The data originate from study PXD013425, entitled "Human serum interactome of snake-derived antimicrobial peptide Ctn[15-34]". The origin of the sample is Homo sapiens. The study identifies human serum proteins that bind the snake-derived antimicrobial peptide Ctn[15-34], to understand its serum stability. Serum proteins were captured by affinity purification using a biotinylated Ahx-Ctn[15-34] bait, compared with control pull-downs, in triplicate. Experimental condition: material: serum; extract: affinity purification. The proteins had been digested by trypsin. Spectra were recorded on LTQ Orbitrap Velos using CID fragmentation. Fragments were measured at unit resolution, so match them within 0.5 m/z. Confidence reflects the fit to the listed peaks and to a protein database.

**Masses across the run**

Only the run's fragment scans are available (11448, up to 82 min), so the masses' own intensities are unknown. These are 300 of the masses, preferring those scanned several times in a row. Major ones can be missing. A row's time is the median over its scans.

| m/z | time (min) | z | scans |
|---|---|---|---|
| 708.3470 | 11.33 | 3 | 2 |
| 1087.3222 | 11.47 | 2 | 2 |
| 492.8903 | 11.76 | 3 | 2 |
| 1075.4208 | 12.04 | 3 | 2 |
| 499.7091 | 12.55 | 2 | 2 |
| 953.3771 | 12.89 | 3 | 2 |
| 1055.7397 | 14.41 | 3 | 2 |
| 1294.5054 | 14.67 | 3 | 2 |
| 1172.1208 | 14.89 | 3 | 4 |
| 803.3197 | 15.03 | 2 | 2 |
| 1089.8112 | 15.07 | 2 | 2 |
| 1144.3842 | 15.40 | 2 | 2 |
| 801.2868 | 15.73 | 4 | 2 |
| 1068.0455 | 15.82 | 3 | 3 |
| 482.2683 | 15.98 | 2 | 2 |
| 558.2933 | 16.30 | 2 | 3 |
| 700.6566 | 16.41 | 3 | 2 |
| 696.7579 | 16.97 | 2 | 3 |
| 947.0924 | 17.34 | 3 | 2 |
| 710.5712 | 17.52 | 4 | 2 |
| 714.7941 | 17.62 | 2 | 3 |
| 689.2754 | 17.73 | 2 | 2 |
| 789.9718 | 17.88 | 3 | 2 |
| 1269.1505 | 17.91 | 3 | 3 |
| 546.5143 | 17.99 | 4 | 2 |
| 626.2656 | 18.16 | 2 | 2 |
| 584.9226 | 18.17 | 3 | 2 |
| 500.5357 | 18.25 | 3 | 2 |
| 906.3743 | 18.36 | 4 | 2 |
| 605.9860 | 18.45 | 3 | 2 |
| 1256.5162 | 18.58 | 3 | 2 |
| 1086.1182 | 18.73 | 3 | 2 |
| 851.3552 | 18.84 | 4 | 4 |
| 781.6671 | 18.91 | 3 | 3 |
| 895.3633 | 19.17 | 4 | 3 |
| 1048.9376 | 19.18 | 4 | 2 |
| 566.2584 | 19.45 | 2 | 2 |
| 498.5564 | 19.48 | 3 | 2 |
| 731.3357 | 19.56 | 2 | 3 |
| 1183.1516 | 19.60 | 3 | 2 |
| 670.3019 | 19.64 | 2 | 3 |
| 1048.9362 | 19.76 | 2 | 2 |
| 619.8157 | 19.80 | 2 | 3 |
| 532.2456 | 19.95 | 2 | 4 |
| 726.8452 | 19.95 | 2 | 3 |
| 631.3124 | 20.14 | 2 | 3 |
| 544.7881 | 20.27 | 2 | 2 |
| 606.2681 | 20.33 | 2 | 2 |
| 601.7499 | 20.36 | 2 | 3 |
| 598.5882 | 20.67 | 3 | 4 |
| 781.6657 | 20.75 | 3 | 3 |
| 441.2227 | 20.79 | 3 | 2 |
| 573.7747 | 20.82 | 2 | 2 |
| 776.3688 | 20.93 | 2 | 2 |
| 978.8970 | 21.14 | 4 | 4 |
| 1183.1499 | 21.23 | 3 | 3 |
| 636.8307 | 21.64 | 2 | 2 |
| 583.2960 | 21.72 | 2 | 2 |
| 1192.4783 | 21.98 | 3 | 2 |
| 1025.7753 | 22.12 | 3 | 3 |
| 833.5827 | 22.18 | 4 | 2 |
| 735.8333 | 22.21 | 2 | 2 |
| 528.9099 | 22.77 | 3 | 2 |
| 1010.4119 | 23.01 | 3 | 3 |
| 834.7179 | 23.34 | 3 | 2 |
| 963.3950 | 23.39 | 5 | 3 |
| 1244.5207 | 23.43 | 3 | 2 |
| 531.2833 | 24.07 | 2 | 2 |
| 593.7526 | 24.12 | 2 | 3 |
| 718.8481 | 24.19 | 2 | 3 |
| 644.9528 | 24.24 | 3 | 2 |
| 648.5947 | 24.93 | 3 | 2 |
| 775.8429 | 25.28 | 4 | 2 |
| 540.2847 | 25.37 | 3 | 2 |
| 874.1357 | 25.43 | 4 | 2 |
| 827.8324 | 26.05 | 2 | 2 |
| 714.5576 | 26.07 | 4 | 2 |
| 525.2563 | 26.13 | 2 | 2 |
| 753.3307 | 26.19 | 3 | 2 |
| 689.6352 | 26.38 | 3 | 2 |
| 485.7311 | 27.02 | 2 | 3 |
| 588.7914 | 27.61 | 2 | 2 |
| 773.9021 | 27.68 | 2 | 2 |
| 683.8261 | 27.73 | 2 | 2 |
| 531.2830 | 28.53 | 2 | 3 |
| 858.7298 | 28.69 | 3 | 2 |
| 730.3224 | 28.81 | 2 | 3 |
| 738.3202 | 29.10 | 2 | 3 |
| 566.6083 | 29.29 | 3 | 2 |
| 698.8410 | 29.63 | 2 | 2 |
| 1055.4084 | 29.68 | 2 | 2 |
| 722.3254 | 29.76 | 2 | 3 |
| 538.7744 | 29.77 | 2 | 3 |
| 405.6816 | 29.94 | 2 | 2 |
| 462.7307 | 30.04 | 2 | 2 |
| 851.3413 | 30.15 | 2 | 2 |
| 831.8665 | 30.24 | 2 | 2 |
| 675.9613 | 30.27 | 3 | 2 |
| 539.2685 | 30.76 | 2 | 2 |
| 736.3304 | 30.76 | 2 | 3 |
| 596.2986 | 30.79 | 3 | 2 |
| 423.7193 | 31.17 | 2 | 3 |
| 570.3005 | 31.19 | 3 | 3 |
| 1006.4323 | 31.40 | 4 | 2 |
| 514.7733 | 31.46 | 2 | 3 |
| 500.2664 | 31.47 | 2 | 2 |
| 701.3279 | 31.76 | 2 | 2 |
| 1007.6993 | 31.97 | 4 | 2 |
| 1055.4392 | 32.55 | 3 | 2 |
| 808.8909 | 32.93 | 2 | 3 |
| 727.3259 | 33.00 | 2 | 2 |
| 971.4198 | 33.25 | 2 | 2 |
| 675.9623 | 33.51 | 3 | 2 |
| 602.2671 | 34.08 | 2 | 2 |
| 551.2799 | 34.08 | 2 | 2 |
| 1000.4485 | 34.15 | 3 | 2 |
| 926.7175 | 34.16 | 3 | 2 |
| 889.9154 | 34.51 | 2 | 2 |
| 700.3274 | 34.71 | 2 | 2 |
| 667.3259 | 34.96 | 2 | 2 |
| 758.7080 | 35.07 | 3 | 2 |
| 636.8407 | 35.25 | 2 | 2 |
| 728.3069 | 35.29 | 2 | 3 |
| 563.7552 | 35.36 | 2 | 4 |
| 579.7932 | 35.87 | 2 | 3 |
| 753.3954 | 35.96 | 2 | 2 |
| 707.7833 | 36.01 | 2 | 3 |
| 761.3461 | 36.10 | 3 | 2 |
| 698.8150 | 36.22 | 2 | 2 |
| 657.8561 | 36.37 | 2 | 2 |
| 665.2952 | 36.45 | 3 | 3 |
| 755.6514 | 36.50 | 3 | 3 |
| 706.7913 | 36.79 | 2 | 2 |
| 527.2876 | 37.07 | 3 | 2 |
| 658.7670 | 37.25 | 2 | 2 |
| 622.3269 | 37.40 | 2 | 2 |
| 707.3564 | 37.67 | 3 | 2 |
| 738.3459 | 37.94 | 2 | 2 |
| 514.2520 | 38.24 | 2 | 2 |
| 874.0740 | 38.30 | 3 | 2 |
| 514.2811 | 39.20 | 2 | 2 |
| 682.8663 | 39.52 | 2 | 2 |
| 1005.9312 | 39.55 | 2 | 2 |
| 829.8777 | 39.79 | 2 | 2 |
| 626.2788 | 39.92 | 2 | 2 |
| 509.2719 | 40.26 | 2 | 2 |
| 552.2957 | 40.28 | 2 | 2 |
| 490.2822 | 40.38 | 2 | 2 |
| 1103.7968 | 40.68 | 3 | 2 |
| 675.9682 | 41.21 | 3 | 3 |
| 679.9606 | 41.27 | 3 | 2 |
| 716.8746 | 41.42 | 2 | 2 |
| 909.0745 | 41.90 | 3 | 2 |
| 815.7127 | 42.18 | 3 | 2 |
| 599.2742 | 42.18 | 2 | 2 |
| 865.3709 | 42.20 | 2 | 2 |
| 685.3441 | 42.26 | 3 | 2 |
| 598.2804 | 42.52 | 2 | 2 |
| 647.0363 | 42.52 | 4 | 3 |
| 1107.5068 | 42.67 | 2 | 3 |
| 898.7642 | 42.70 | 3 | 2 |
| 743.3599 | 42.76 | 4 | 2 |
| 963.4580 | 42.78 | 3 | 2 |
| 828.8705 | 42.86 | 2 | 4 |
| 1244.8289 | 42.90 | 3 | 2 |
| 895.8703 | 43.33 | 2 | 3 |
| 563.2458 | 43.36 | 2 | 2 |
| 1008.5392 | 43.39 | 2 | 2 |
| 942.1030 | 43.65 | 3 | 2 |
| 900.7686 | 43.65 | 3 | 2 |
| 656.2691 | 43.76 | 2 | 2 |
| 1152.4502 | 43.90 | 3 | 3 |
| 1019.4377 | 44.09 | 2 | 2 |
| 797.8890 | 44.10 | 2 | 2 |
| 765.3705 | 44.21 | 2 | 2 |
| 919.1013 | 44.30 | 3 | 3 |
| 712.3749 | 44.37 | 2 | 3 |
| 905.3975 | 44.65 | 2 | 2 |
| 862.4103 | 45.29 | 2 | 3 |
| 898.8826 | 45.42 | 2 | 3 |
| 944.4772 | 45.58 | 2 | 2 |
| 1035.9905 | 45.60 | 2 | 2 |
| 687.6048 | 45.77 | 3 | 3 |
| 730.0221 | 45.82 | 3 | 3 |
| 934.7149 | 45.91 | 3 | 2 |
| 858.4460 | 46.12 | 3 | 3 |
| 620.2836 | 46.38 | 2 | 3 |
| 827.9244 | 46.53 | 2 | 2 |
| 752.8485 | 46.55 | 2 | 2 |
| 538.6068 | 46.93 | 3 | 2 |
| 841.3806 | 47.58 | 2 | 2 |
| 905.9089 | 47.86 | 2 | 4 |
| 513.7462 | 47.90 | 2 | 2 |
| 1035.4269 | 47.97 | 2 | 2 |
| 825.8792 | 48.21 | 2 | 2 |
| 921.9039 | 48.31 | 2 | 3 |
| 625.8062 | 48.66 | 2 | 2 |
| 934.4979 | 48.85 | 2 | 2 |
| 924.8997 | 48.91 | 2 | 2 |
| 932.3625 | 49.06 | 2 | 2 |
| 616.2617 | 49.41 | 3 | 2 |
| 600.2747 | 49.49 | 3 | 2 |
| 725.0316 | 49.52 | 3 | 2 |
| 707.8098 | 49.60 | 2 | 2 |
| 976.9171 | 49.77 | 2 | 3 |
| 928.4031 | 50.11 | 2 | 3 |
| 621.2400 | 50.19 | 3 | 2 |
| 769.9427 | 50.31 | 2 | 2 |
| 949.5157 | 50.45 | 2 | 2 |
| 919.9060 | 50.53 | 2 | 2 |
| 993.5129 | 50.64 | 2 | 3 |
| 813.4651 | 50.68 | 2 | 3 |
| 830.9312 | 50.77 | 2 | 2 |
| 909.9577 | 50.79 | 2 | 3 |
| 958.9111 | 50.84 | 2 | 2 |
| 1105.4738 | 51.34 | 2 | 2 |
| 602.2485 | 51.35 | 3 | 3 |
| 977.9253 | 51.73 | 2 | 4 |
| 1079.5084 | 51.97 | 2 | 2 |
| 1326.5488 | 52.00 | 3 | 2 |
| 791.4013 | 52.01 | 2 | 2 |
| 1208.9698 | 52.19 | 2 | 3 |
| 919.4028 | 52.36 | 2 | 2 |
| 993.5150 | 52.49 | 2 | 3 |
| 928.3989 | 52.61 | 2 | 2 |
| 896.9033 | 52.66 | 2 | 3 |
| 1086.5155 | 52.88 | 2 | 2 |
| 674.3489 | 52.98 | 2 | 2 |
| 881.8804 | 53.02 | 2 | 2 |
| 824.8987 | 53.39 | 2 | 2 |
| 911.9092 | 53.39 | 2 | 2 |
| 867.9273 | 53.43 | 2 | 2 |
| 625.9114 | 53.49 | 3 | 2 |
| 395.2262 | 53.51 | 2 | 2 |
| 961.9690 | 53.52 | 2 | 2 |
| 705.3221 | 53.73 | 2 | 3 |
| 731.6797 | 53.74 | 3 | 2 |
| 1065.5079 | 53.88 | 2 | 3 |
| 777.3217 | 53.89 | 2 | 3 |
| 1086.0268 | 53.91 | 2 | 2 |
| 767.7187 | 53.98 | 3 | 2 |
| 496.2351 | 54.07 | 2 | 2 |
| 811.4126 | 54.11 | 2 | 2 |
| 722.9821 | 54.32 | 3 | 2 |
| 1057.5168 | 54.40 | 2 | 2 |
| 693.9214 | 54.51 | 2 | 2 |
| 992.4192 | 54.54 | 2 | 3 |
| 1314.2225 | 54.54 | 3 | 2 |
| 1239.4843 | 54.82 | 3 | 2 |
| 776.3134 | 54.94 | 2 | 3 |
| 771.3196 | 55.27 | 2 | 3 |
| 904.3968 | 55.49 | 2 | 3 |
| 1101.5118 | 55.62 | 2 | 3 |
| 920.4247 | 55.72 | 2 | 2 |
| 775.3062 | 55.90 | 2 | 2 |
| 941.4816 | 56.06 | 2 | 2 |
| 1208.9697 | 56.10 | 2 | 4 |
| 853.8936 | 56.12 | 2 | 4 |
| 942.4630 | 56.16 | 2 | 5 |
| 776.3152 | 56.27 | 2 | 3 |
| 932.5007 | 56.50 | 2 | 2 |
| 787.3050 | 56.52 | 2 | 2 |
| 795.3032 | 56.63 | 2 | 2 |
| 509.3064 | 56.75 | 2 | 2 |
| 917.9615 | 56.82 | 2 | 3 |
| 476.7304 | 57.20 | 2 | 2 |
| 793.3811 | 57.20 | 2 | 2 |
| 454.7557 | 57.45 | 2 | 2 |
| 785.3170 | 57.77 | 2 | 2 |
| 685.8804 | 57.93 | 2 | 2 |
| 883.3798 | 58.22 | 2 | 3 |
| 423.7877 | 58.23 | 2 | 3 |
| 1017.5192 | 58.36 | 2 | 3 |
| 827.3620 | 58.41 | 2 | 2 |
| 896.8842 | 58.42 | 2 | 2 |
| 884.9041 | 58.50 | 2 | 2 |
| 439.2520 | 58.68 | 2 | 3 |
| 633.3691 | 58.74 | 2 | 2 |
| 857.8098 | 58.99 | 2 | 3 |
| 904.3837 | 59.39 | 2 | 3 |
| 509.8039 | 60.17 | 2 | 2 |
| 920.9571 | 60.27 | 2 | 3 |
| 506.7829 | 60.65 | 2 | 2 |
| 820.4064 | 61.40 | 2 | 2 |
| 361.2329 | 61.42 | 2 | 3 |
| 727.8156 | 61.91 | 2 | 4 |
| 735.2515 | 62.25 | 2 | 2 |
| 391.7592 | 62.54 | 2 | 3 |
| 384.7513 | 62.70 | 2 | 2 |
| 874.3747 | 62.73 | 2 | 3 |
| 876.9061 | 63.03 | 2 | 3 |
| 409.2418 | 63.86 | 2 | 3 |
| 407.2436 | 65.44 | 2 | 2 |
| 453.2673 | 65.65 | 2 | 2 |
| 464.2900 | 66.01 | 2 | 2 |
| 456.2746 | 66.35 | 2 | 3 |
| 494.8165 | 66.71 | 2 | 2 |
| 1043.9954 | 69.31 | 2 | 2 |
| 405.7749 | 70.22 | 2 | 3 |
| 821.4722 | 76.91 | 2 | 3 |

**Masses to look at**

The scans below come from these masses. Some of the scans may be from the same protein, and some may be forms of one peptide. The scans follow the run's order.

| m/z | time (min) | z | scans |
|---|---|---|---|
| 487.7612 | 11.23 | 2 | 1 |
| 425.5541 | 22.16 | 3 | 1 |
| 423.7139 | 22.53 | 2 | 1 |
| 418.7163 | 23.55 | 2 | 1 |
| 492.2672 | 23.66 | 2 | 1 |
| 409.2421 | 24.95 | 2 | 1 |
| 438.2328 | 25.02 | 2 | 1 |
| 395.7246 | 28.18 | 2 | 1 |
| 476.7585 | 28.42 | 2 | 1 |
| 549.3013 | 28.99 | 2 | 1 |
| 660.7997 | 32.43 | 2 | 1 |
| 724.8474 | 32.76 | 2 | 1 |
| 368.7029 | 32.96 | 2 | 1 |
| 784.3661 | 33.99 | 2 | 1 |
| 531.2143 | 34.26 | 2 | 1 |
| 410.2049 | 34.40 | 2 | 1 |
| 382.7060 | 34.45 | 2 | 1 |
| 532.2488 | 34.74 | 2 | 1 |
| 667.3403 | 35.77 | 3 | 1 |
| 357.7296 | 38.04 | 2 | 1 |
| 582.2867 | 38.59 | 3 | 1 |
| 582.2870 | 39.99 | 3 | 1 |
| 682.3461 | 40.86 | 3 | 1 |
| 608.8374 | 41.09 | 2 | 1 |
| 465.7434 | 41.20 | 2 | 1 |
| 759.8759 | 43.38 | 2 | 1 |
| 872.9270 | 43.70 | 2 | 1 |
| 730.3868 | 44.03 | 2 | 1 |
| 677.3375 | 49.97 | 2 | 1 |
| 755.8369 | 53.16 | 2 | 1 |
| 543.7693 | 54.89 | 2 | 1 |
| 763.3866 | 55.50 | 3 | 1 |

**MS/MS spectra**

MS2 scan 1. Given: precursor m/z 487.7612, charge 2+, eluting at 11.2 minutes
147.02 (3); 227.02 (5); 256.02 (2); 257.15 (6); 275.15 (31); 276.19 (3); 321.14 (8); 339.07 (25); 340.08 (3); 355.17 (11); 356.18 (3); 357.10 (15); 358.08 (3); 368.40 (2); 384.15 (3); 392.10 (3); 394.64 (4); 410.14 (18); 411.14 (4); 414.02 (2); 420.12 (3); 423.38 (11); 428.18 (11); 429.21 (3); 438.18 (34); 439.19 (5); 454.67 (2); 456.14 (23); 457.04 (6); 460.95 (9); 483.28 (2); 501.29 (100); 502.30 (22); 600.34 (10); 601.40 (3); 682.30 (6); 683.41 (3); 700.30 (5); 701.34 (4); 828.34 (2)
Fragment annotation: 147.02 y1; 256.02 b3-H2O; 257.15 y2-H2O; 275.15 y2; 357.10 b4-H2O; 358.08 b4-H2O isotope; 423.38 y8++; 456.14 b5-H2O; 457.04 b5-H2O isotope; 483.28 y4-H2O; 501.29 y4; 502.30 y4 isotope; 600.34 y5; 601.40 y5 isotope; 682.30 b7-H2O; 700.30 b7; 828.34 b8
Candidate: EGSTVPEKK, 0.99

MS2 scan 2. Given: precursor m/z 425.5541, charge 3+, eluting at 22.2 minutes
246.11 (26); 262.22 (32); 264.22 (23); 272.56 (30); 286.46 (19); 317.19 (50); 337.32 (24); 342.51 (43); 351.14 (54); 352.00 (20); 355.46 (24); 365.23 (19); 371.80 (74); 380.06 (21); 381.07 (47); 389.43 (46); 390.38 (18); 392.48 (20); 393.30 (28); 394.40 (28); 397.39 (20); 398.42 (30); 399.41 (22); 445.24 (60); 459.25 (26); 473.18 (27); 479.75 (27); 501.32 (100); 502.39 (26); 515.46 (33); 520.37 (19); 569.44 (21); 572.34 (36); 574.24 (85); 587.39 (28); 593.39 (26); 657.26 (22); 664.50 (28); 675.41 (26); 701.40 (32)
Fragment annotation: 246.11 y2; 317.19 y3; 351.14 b6++; 445.24 y4; 459.25 b4; 479.75 b8++; 515.46 b9++; 572.34 b5; 574.24 y5; 701.40 b6
Candidate: SRSQLEEQAAR, 0.99

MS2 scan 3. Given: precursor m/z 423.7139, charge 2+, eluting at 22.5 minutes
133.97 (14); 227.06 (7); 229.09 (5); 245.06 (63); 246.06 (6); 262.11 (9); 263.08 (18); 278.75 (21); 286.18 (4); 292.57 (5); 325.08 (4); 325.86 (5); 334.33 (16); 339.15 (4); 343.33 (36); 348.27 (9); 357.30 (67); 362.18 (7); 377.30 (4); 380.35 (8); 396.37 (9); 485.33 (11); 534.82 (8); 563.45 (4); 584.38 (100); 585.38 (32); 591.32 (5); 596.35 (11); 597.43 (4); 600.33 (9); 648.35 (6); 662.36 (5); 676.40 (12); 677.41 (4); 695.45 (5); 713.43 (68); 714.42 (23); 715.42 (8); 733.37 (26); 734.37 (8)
Fragment annotation: 133.97 y1; 245.06 y2-H2O; 263.08 y2; 357.30 b7++; 362.18 y3; 485.33 b5; 584.38 b6; 585.38 b6 isotope; 676.40 y6; 677.41 y6 isotope; 695.45 b7-H2O; 713.43 b7; 714.42 b7 isotope; 733.37 y7; 734.37 y7 isotope
Candidate: LGKDAVED, 0.99

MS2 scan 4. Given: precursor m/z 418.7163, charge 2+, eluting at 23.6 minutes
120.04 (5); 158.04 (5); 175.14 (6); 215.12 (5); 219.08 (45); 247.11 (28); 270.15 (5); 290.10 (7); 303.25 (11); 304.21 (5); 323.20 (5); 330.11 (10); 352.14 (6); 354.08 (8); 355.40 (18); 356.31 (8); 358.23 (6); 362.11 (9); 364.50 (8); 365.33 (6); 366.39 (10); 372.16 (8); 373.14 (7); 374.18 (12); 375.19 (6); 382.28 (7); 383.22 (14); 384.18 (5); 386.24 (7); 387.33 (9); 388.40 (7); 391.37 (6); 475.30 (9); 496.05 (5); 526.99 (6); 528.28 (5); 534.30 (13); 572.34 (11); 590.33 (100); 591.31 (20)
Fragment annotation: 158.04 y1-NH3; 175.14 y1; 219.08 a2; 247.11 b2; 303.25 y2; 362.11 b3; 374.18 y3; 475.30 y4; 534.30 b5; 572.34 y5-H2O; 590.33 y5; 591.31 y5 isotope
Candidate: FVDTAQR, 0.99

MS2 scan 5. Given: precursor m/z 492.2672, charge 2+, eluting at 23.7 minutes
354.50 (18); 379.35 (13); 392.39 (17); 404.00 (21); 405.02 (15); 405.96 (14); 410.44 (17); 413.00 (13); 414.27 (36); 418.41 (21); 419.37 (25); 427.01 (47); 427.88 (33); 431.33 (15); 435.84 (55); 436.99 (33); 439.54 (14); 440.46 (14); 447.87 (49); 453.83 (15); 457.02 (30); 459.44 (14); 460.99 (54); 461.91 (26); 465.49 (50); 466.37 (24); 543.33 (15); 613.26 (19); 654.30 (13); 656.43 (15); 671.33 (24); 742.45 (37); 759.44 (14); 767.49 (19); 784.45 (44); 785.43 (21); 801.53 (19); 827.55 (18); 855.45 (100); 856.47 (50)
Fragment annotation: 419.37 b8++ or y8-H2O++; 543.33 y5; 613.26 b6; 742.45 y7; 855.45 y8; 856.47 y8 isotope
Candidate: QLQATASHK, 0.95

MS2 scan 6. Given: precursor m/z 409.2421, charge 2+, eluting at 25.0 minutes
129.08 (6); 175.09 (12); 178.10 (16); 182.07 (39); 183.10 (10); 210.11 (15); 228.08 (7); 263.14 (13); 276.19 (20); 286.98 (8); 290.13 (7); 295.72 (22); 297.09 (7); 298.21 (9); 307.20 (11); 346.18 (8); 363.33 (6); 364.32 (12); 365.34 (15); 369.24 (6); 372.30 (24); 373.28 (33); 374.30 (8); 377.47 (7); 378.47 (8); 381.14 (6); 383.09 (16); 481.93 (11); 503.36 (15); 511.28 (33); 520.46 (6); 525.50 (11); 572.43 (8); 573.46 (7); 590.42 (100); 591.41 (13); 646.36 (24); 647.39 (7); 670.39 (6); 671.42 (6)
Fragment annotation: 129.08 y1-H2O; 210.11 b2-H2O; 228.08 b2; 276.19 y2; 295.72 y6++; 297.09 b3-H2O; 298.21 b3-NH3; 372.30 b4; 503.36 y5; 525.50 b6-NH3; 572.43 y6-H2O; 590.42 y6; 591.41 y6 isotope
Candidate: KVSGLGEK, 0.99

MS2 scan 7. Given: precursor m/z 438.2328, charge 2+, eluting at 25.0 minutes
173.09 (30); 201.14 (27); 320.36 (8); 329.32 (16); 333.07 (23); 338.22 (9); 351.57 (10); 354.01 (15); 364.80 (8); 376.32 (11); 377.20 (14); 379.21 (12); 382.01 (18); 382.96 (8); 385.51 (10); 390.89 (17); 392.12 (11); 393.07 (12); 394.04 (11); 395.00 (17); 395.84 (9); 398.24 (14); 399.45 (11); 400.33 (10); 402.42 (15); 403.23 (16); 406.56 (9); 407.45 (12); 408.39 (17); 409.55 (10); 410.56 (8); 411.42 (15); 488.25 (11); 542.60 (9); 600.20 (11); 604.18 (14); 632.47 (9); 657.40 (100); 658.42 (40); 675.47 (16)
Fragment annotation: 173.09 a2; 201.14 b2; 333.07 y3; 338.22 y7++; 600.20 b7; 675.47 y7
Candidate: LSIDGGGTR, 0.65; or SLAQEATR, 0.20

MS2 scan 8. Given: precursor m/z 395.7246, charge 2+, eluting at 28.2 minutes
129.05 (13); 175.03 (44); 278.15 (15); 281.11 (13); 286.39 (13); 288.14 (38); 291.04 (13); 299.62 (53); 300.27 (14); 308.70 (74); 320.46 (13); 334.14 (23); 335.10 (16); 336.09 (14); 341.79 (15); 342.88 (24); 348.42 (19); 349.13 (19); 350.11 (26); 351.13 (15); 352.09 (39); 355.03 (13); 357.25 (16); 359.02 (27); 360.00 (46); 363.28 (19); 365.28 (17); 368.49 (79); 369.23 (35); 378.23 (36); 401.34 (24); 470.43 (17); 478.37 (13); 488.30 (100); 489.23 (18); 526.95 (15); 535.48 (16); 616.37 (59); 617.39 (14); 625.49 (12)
Fragment annotation: 175.03 b2 or y1; 288.14 y2; 308.70 y5++; 352.09 y6++; 357.25 y3-H2O; 488.30 y4; 489.23 y4 isotope; 616.37 y5; 617.39 y5 isotope
Candidate: SSQISLR, 0.90

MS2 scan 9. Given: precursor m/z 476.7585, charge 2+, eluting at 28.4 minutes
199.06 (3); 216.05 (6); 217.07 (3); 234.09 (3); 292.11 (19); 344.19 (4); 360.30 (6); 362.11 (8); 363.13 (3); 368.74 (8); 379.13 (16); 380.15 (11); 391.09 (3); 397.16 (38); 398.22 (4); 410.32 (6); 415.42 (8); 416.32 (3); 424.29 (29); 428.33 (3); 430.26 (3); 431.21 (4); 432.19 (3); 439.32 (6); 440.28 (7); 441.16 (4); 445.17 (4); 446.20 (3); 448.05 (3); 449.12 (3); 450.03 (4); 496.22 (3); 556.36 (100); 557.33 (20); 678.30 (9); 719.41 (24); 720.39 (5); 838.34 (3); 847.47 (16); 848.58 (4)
Fragment annotation: 199.06 b2-NH3; 234.09 y2; 344.19 b3; 379.13 y3-H2O; 397.16 y3; 398.22 y3 isotope; 424.29 b7++; 439.32 b4-H2O; 440.28 b4-NH3; 496.22 y4; 556.36 b5; 557.33 b5 isotope; 719.41 b6; 847.47 b7; 848.58 b7 isotope
Candidate: KSQLVYQS, 0.99

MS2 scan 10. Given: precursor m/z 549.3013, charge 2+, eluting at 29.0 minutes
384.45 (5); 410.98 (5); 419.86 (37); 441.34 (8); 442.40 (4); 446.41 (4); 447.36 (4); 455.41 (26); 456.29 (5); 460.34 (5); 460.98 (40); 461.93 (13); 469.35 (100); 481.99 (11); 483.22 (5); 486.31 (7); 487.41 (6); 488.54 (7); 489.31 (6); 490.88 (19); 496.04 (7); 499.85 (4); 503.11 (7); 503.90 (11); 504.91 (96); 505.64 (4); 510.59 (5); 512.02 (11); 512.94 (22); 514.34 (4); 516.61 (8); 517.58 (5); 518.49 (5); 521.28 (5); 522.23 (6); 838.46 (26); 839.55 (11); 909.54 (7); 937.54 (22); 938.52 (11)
Fragment annotation: 419.86 b8++; 469.35 b9++; 504.91 b10++; 838.46 b8; 839.55 b8 isotope; 909.54 a9; 937.54 b9; 938.52 b9 isotope
Candidate: PEVRPTSAVAA, 0.95

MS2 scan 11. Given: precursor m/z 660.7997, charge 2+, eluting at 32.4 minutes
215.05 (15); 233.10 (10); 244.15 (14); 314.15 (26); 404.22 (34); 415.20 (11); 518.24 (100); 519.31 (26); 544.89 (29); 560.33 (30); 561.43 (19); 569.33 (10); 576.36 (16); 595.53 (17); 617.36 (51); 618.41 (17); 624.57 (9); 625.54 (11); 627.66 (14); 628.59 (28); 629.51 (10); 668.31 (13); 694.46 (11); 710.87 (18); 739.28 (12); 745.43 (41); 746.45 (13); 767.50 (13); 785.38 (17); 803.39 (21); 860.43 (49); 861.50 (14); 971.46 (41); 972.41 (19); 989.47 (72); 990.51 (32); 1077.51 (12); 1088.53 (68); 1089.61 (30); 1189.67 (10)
Fragment annotation: 215.05 b2-H2O; 233.10 b2; 244.15 y2; 314.15 b3-H2O; 404.22 y3; 518.24 y4; 519.31 y4 isotope; 544.89 y9++; 576.36 b5; 595.53 y10++; 617.36 y5; 618.41 y5 isotope; 745.43 y6; 746.45 y6 isotope; 785.38 b7-H2O; 803.39 b7; 860.43 y7; 861.50 y7 isotope; 989.47 y8; 990.51 y8 isotope; 1077.51 b9; 1088.53 y9; 1089.61 y9 isotope; 1189.67 y10
Candidate: MTVT(+27.99)DQVNC(+57.02)PK, 0.90

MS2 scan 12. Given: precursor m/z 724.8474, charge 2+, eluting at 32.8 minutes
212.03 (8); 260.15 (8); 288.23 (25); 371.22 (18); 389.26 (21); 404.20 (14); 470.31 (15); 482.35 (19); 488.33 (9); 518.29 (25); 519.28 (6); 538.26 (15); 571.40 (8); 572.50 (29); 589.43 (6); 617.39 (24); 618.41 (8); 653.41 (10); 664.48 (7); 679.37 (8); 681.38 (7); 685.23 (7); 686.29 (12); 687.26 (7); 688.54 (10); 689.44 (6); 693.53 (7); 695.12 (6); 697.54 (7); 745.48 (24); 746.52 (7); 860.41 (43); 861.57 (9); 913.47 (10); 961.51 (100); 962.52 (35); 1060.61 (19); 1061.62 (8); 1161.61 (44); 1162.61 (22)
Against scan 11, this peptide measures about 128.10 Da heavier. Shared peaks include scan 11's y3, y4, y5, y6 and y7.
Fragment annotation: 260.15 a2; 288.23 b2; 371.22 b3-H2O; 389.26 b3; 404.20 y3; 470.31 b4-H2O; 488.33 b4; 518.29 y4; 519.28 y4 isotope; 571.40 b5-H2O; 572.50 y10-H2O++ or b5-NH3; 589.43 b5; 617.39 y5; 618.41 y5 isotope; 686.29 b6-H2O; 687.26 b6-H2O isotope; 745.48 y6; 746.52 y6 isotope; 860.41 y7; 861.57 y7 isotope; 913.47 b8-H2O; 961.51 y8; 962.52 y8 isotope; 1060.61 y9; 1061.62 y9 isotope; 1161.61 y10; 1162.61 y10 isotope
Candidate: K(+27.99)MTVTDQVNC(+57.02)PK, 0.65; or (+27.99)-KMTVTDQVNC(+57.02)PK, 0.25

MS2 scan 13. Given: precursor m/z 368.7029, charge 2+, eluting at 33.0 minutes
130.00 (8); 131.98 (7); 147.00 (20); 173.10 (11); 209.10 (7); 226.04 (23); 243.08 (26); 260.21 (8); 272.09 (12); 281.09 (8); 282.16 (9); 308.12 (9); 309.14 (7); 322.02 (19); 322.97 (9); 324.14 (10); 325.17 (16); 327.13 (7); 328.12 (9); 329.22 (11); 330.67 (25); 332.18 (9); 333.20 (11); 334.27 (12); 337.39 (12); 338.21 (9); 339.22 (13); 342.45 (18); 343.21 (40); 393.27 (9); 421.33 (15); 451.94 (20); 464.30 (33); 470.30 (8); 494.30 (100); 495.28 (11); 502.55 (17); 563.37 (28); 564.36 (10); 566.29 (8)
Fragment annotation: 131.98 y1; 226.04 b3-NH3; 243.08 b3; 260.21 y2; 494.30 y4; 495.28 y4 isotope
Candidate: KGGSFQL, 0.50; or ATSAMKK, 0.10

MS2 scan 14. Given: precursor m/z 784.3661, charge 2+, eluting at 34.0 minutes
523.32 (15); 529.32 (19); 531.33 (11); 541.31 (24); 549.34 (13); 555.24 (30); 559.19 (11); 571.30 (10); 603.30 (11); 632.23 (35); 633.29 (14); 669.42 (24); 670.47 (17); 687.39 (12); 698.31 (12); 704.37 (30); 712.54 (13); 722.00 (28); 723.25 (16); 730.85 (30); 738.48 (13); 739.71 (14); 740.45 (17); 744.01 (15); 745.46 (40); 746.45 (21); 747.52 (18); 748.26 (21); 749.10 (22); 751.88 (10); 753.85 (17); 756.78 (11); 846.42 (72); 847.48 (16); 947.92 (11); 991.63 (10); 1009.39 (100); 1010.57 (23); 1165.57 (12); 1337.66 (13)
Fragment annotation: 559.19 b6; 632.23 y5; 633.29 y5 isotope; 669.42 y12++; 745.46 y6; 746.45 y6 isotope; 846.42 y7; 847.48 y7 isotope; 1009.39 y8; 1010.57 y8 isotope; 1165.57 y10; 1337.66 y12
Candidate: TEGDGVYTLNNEKQ, 0.99

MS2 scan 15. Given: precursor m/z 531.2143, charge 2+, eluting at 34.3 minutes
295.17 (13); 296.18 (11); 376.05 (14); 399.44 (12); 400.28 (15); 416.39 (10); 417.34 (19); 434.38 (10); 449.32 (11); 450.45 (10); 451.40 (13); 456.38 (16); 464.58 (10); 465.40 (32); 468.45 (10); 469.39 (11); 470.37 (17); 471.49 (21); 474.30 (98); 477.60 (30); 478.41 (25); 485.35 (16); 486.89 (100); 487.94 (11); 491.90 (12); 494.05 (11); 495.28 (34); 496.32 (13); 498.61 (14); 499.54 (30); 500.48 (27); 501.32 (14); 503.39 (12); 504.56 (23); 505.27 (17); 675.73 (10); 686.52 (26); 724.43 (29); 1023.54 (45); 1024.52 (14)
Fragment annotation: 724.43 b7
Candidate: SSSDTMDYR, 0.50

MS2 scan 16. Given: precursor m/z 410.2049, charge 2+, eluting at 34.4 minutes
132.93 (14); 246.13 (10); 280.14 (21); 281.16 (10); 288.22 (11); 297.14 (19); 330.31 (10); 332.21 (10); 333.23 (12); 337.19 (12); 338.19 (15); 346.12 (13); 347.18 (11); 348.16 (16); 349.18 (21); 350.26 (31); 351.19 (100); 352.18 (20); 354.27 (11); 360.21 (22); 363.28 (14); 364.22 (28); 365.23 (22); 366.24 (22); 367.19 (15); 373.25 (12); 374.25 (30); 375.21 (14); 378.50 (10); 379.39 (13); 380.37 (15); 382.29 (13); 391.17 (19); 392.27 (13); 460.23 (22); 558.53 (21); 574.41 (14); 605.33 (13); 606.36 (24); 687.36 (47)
Fragment annotation: 132.93 y1; 246.13 y2; 332.21 b3; 360.21 y3; 460.23 b4; 574.41 b5; 687.36 b6
Candidate: VTMQNLN, 0.50

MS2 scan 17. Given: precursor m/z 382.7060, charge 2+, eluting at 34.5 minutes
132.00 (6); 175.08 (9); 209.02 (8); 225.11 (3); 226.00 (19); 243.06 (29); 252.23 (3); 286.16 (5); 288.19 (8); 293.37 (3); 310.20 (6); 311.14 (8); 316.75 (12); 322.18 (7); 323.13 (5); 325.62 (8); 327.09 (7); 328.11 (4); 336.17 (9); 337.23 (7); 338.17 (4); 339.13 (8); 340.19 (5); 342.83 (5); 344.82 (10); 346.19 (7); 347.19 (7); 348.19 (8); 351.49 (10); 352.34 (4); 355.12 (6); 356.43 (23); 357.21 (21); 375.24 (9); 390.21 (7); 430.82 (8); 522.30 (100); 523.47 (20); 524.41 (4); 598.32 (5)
Fragment annotation: -
Candidate: unassigned

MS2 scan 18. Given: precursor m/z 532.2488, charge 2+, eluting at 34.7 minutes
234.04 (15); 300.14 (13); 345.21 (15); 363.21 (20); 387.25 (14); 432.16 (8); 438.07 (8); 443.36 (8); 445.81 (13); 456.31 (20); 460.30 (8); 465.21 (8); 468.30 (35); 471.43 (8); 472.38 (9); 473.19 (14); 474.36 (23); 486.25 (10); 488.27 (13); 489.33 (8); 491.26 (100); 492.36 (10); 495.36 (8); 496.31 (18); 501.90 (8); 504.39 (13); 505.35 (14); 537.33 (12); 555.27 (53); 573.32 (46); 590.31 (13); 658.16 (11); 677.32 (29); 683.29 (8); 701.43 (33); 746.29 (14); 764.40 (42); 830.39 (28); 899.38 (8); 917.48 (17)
Fragment annotation: 234.04 y2; 300.14 b3; 345.21 y3-H2O; 363.21 y3; 387.25 b4; 456.31 b5-H2O; 474.36 b5; 491.26 y4; 492.36 y4 isotope; 555.27 b6-H2O; 573.32 b6; 590.31 y5; 677.32 y6; 683.29 b7-H2O; 701.43 b7; 764.40 y7; 830.39 b8; 899.38 b9-H2O; 917.48 b9
Candidate: DALSSVQESQ, 0.99

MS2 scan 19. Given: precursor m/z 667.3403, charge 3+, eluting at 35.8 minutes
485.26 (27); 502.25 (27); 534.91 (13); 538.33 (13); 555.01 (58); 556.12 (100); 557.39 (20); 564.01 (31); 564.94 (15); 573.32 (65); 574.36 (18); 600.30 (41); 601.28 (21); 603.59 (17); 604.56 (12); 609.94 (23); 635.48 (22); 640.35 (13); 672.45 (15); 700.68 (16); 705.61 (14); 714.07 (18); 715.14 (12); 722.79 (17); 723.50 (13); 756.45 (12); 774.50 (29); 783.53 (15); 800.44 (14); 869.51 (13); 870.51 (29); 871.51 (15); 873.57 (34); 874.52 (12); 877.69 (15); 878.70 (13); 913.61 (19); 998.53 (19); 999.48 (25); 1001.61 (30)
Fragment annotation: -
Candidate: no confident match

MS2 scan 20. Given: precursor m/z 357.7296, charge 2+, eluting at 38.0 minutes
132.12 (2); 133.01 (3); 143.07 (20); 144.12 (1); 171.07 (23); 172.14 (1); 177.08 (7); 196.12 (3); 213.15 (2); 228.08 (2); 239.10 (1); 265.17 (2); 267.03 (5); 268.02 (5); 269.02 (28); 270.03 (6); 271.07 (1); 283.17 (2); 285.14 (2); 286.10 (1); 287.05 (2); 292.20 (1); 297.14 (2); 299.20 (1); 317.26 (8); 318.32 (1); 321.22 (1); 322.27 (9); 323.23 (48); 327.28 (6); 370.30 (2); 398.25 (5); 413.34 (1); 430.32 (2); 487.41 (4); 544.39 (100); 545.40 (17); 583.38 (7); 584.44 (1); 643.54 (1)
Fragment annotation: 132.12 y1; 143.07 a2; 171.07 b2; 228.08 b3; 317.26 y3; 322.27 y7++; 398.25 b5; 430.32 y4; 487.41 y5; 544.39 y6; 545.40 y6 isotope; 583.38 b7; 584.44 b7 isotope
Candidate: AVGGLGKL, 0.99

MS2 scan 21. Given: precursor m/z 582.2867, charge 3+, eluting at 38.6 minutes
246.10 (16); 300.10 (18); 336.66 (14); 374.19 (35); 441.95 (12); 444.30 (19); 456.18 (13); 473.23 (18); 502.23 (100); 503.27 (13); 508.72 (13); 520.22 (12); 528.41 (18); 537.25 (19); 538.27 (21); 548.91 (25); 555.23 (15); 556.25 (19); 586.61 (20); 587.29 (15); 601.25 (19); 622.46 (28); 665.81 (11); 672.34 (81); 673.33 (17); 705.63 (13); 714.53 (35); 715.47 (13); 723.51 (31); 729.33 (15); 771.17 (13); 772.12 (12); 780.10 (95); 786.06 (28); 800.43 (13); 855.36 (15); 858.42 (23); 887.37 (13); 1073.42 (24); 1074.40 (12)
Fragment annotation: 444.30 y8++; 456.18 b9-H2O++; 502.23 y4 or b5; 508.72 y9++; 555.23 b6-H2O; 587.29 y10++; 622.46 b12++ or y11++; 729.33 b7; 786.06 b15++; 858.42 b8; 887.37 y8
Candidate: (+42.01)-MEGAAAREARGTETPR, 0.50

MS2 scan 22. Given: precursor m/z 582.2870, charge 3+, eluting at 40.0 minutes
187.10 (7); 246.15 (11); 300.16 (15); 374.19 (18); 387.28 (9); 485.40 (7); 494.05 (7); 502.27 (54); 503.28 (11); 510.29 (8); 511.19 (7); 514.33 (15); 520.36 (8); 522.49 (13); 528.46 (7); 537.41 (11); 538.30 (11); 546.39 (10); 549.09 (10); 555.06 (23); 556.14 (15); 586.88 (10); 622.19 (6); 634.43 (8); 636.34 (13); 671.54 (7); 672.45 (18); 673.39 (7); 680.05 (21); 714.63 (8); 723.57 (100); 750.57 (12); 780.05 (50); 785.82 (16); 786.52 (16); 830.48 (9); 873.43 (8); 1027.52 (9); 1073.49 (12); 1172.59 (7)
Relative to scan 18, the neutral mass is about 681.36 Da heavier. Shared peaks include that scan's b3, b4 and b8.
Fragment annotation: 187.10 b2; 246.15 y2; 300.16 b3; 374.19 y3; 387.28 b4; 502.27 y4; 503.28 y4 isotope; 528.46 b10-H2O++; 537.41 b10++; 586.88 b11++ or y10++; 622.19 b12++; 636.34 y11++; 672.45 y6; 680.05 y12++; 723.57 y13++; 750.57 b14++; 780.05 y14++; 785.82 b15++; 830.48 b8; 1027.52 y9-NH3; 1073.49 b10
Candidate: DALSSVQES(+27.99)QVAQQAR, 0.85

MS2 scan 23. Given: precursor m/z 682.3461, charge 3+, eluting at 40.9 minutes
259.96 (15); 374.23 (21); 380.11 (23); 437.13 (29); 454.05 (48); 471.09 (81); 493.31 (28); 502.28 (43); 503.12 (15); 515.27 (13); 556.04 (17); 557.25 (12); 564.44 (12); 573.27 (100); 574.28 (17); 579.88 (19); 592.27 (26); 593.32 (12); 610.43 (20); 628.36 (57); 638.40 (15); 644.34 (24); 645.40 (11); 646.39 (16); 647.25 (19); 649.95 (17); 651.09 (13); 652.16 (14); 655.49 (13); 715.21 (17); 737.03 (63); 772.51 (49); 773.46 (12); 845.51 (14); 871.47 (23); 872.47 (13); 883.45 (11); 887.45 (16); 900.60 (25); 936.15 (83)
Against scan 22, this peptide measures about 300.18 Da heavier. Recurring here: that scan's y3 and y4. Moved by the same mass, divided by the ion's charge: scan 22's b12++ to 772.51 (b15++ here), b14++ to 900.60 (b17++ here), b15++ to 936.15 (b18++ here).
Fragment annotation: 374.23 y3; 502.28 y4; 503.12 y4 isotope; 515.27 b5 or b10++; 573.27 y5; 574.28 y5 isotope; 579.88 b11++; 628.36 b6; 715.21 b7; 737.03 b14++; 772.51 b15++; 883.45 b9-H2O; 887.45 y8; 900.60 b17++; 936.15 b18++
Candidate: (+27.99)-TAKDALSSVQESQVAQQAR, 0.70; or T(+27.99)AKDALSSVQESQVAQQAR, 0.05; or TAK(+27.99)DALSSVQESQVAQQAR, 0.05

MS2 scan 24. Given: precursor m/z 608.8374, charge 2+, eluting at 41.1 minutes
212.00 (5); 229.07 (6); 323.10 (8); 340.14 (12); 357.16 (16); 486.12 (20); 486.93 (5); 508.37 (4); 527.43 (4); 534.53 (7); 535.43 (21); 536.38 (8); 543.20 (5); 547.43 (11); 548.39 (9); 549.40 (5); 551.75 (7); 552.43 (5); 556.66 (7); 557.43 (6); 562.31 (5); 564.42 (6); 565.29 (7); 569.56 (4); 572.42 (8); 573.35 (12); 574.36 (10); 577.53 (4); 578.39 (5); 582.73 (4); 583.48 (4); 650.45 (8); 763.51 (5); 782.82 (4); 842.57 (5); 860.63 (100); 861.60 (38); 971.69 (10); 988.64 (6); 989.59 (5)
Fragment annotation: 212.00 b2-NH3; 229.07 b2; 340.14 b3-NH3; 357.16 b3; 486.12 y8-H2O++; 535.43 y4; 536.38 y4 isotope; 650.45 y5; 763.51 y6; 842.57 y7-H2O; 860.63 y7; 861.60 y7 isotope; 971.69 y8-NH3; 988.64 y8
Candidate: NNQPIDFLKK, 0.99

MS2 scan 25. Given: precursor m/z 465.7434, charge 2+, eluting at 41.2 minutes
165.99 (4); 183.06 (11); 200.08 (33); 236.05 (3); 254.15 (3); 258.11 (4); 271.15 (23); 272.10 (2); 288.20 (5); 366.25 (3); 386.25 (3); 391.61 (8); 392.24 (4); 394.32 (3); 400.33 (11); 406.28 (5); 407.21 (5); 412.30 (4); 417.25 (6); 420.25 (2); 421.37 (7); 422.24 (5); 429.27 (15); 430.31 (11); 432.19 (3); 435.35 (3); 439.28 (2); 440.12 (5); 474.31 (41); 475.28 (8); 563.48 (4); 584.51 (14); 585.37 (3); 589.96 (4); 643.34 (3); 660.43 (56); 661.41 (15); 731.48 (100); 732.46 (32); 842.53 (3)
Fragment annotation: 183.06 b2-NH3; 200.08 b2; 254.15 b3-NH3; 271.15 b3; 288.20 y2; 366.25 y6++; 400.33 b7++ or y3-NH3; 417.25 y3; 429.27 a4; 439.28 b4-H2O; 440.12 b4-NH3; 474.31 y4; 475.28 y4 isotope; 660.43 y5; 661.41 y5 isotope; 731.48 y6; 732.46 y6 isotope
Candidate: AQAWGERL, 0.99

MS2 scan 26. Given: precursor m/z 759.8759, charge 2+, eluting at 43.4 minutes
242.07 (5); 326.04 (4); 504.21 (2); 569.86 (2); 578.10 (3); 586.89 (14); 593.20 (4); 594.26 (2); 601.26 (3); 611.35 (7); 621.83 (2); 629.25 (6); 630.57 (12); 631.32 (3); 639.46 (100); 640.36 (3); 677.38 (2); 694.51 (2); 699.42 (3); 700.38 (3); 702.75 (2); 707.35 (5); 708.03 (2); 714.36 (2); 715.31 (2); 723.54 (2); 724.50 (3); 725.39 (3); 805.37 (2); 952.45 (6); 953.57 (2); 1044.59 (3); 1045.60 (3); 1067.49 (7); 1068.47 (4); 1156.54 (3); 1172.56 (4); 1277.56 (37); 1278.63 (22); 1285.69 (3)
Fragment annotation: 242.07 b2; 630.57 y11-H2O++; 639.46 y11++; 677.38 y6; 707.35 b12++; 714.36 b6; 805.37 y7; 952.45 y8; 1156.54 b10; 1277.56 y11; 1278.63 y11 isotope; 1285.69 b11
Candidate: LQPLDFKENAEQS, 0.99

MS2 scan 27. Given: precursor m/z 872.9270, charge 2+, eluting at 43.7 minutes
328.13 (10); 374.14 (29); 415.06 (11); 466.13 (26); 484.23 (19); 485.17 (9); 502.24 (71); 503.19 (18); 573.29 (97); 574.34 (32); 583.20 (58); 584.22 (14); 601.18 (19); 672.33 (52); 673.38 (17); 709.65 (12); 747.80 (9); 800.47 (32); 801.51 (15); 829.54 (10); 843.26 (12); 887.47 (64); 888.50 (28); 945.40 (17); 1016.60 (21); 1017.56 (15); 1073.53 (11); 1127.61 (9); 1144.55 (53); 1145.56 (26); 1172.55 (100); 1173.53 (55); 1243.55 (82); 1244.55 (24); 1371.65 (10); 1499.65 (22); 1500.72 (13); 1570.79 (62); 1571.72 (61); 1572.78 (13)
Same neutral mass as scan 22, in a different charge state, but 4 min later. A modification may sit on another residue here, which would move the fragments between the two sites. The peaks in common include that scan's b10, y3 and y6.
Fragment annotation: 328.13 b3; 374.14 y3; 415.06 b4; 484.23 b5-H2O or y4-H2O; 502.24 y4 or b5; 573.29 y5; 574.34 y5 isotope; 583.20 b6-H2O; 584.22 b6-H2O isotope; 601.18 b6; 672.33 y6; 673.38 y6 isotope; 709.65 y13++; 800.47 y7; 887.47 y8; 888.50 y8 isotope; 945.40 b9; 1016.60 y9; 1017.56 y9 isotope; 1073.53 b10; 1127.61 y10-NH3; 1144.55 y10; 1145.56 y10 isotope; 1172.55 b11; 1173.53 b11 isotope; 1243.55 y11 or b12; 1371.65 b13; 1499.65 b14; 1500.72 b14 isotope; 1570.79 b15; 1571.72 b15 isotope
Candidate: (+27.99)-DALSSVQESQVAQQAR, 0.85

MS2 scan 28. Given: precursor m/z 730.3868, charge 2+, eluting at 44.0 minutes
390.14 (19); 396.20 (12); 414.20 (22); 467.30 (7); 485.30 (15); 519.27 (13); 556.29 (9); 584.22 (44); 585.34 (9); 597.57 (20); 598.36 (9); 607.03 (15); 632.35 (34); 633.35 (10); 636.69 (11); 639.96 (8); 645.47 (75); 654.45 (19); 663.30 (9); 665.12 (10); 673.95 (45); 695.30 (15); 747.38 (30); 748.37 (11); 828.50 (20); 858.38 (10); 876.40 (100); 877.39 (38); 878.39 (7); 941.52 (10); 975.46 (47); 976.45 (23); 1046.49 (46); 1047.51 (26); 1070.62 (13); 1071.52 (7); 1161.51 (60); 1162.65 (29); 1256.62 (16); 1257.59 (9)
Against scan 3, this peptide measures about 613.35 Da heavier. Recurring here: scan 3's b5 and b6. Shifted by that mass: scan 3's y1 to 747.38 (y7 here), y2 to 876.40 (y8 here), y3 to 975.46 (y9 here).
Fragment annotation: 390.14 y4; 396.20 b4-H2O; 414.20 b4; 467.30 b5-H2O; 485.30 b5; 519.27 y5; 556.29 a6; 584.22 b6; 585.34 b6 isotope; 632.35 y6; 633.35 y6 isotope; 645.47 y12++; 673.95 y13++; 695.30 b7-H2O; 747.38 y7; 748.37 y7 isotope; 828.50 b8; 858.38 y8-H2O; 876.40 y8; 877.39 y8 isotope; 941.52 b9; 975.46 y9; 976.45 y9 isotope; 1046.49 y10; 1047.51 y10 isotope; 1070.62 b10; 1071.52 b10 isotope; 1161.51 y11; 1162.65 y11 isotope; 1256.62 b12; 1257.59 b12 isotope
Candidate: LGKDAVEDLESVGK, 0.99

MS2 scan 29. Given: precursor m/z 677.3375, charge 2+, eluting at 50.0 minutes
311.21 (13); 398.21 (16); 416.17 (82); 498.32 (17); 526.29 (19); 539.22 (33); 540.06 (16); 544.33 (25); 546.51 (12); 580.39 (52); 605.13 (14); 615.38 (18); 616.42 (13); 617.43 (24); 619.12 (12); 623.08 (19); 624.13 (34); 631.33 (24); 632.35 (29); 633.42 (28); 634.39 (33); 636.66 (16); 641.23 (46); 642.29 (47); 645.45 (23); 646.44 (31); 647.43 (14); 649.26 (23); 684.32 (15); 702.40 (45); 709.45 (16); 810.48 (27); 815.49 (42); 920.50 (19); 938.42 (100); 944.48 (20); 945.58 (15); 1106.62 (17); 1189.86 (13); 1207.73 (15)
Fragment annotation: 311.21 b2; 398.21 y4-H2O; 416.17 y4; 526.29 y5-H2O; 539.22 b4; 540.06 b4 isotope; 544.33 y5; 634.39 b5-H2O; 645.45 y6; 684.32 y7-H2O; 702.40 y7; 709.45 b6; 810.48 b7; 815.49 y8; 920.50 b8-H2O; 938.42 b8; 944.48 y9; 945.58 y9 isotope; 1106.62 b10; 1207.73 b11
Candidate: YFVELGTQPATQ, 0.99

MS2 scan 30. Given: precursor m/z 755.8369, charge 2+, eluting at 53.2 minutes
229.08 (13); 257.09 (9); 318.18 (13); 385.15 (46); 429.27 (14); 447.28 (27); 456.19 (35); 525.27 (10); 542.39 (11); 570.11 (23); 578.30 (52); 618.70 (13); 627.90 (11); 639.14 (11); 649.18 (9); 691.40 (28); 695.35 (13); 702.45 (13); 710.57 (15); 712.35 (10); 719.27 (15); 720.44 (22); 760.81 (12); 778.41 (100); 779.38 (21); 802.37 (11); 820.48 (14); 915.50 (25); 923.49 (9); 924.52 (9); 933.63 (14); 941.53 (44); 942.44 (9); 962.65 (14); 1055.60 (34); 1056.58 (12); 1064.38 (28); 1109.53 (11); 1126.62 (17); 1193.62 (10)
Fragment annotation: 229.08 a2; 257.09 b2; 318.18 y3; 385.15 b3; 429.27 y4-H2O; 447.28 y4; 456.19 b4; 542.39 a5; 570.11 b5; 578.30 y5; 627.90 y11++; 691.40 y6; 778.41 y7; 779.38 y7 isotope; 802.37 b7-H2O; 820.48 b7; 915.50 b8-H2O; 923.49 y8-H2O; 924.52 y8-NH3; 933.63 b8; 941.53 y8; 942.44 y8 isotope; 1055.60 y9; 1056.58 y9 isotope; 1064.38 b9; 1109.53 y10-NH3; 1126.62 y10; 1193.62 b10
Candidate: C(+39.99)IQANYSLMENGK, 0.75

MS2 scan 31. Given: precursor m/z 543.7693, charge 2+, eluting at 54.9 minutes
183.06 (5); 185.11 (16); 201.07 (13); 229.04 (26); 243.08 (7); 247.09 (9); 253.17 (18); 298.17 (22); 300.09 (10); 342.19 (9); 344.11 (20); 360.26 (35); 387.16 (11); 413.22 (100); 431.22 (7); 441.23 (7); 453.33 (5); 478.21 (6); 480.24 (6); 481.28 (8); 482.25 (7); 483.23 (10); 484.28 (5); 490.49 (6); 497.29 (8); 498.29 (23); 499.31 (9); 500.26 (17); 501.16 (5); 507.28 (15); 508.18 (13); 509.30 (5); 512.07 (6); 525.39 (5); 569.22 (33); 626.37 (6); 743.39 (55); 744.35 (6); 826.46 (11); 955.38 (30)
Fragment annotation: 201.07 a2; 229.04 b2; 243.08 y2-H2O; 344.11 b3; 413.22 a4; 441.23 b4; 480.24 b5-H2O; 498.29 b5; 499.31 b5 isotope; 500.26 y5-H2O; 501.16 y5-H2O isotope; 569.22 b6; 626.37 b7; 743.39 y8; 744.35 y8 isotope; 826.46 b9; 955.38 b10
Candidate: DLDPGAGSLEI, 0.99

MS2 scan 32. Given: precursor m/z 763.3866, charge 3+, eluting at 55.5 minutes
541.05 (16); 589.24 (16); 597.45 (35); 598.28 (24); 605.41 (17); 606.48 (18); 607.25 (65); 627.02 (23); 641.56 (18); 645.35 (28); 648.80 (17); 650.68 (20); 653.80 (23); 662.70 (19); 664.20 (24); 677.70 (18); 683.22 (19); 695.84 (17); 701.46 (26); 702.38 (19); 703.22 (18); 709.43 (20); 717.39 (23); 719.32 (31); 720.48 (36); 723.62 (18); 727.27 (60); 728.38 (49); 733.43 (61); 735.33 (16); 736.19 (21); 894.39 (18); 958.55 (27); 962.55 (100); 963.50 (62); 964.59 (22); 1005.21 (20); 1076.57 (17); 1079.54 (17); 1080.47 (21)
Fragment annotation: -
Candidate: no reliable match

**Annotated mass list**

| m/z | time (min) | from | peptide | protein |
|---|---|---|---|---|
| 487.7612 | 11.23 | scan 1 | EGSTVPEKK | HP |
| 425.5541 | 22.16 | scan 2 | SRSQLEEQAAR | KRT80 (or a close relative), a contaminant |
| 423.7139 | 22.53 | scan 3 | LGKDAVED | DCD, a contaminant |
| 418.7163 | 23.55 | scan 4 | FVDTAQR | BLMH |
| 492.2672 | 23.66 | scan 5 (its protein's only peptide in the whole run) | QLQATASHK | PIF1 (rests on one peptide) |
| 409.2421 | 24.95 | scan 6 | KVSGLGEK | FLNA |
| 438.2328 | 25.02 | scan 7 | LSIDGGGTR (uncertain) | PNPLA8, if the peptide is right |
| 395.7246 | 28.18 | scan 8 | SSQISLR | ZNF501 |
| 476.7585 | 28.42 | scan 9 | KSQLVYQS | LGALS3BP |
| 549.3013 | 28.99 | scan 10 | PEVRPTSAVAA | APOC3 |
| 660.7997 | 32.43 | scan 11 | MTVT(+27.99)DQVNC(+57.02)PK | APOD |
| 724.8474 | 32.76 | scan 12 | K(+27.99)MTVTDQVNC(+57.02)PK (site uncertain) | APOD |
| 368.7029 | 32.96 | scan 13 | KGGSFQL (only a guess) | LTF, if the peptide is right |
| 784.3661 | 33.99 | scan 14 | TEGDGVYTLNNEKQ | HP |
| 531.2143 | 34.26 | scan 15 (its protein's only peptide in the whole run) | SSSDTMDYR (only a guess) | PLCE1, if the peptide is right (rests on one peptide) |
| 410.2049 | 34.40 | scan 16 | VTMQNLN (uncertain) | KRT10 (or a close relative), a contaminant, if the peptide is right |
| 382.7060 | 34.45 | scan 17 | unlabelled | - |
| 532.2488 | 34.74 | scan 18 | DALSSVQESQ | APOC3 |
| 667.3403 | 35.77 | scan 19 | unlabelled | - |
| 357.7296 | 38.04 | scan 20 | AVGGLGKL | DCD, a contaminant |
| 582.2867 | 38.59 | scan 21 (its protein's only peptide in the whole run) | (+42.01)-MEGAAAREARGTETPR (only a guess) | GIPC3, if the peptide is right (rests on one peptide) |
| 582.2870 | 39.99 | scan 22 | DALSSVQES(+27.99)QVAQQAR | APOC3 |
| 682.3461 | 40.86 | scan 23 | (+27.99)-TAKDALSSVQESQVAQQAR (site uncertain) | APOC3 |
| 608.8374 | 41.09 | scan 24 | NNQPIDFLKK | BLMH |
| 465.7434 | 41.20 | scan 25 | AQAWGERL | APOE |
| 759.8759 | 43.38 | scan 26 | LQPLDFKENAEQS | SERPINC1 |
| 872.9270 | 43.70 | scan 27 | (+27.99)-DALSSVQESQVAQQAR | APOC3 |
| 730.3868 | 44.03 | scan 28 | LGKDAVEDLESVGK | DCD, a contaminant |
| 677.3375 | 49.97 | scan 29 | YFVELGTQPATQ | APOA2 |
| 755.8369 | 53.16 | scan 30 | C(+39.99)IQANYSLMENGK (uncertain) | APOD, if the peptide is right |
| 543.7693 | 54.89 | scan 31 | DLDPGAGSLEI | APOF |
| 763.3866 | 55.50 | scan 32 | unlabelled | - |

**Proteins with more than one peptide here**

- Scans 1 and 14: 2 peptides of Haptoglobin (HP, P00738). These scans cover residues 119-132 and 314-322 of its 406 residues.
- Scans 3, 20 and 28: 3 peptides of Dermcidin (DCD, P81605), a common contaminant. These scans cover residues 76-96 of its 110 residues.
- Scans 4 and 24: 2 peptides of Bleomycin hydrolase (BLMH, Q13867). These scans cover residues 118-124 and 301-310 of its 455 residues.
- Scans 10, 18, 22, 23 and 27: 4 peptides of Apolipoprotein C-III (APOC3, P02656). These scans cover residues 42-60 and 89-99 of its 99 residues.
- Scans 11 and 12: 2 peptides of Apolipoprotein D (APOD, P05090). These scans cover residues 176-187 of its 189 residues. Scan 30 may belong here too.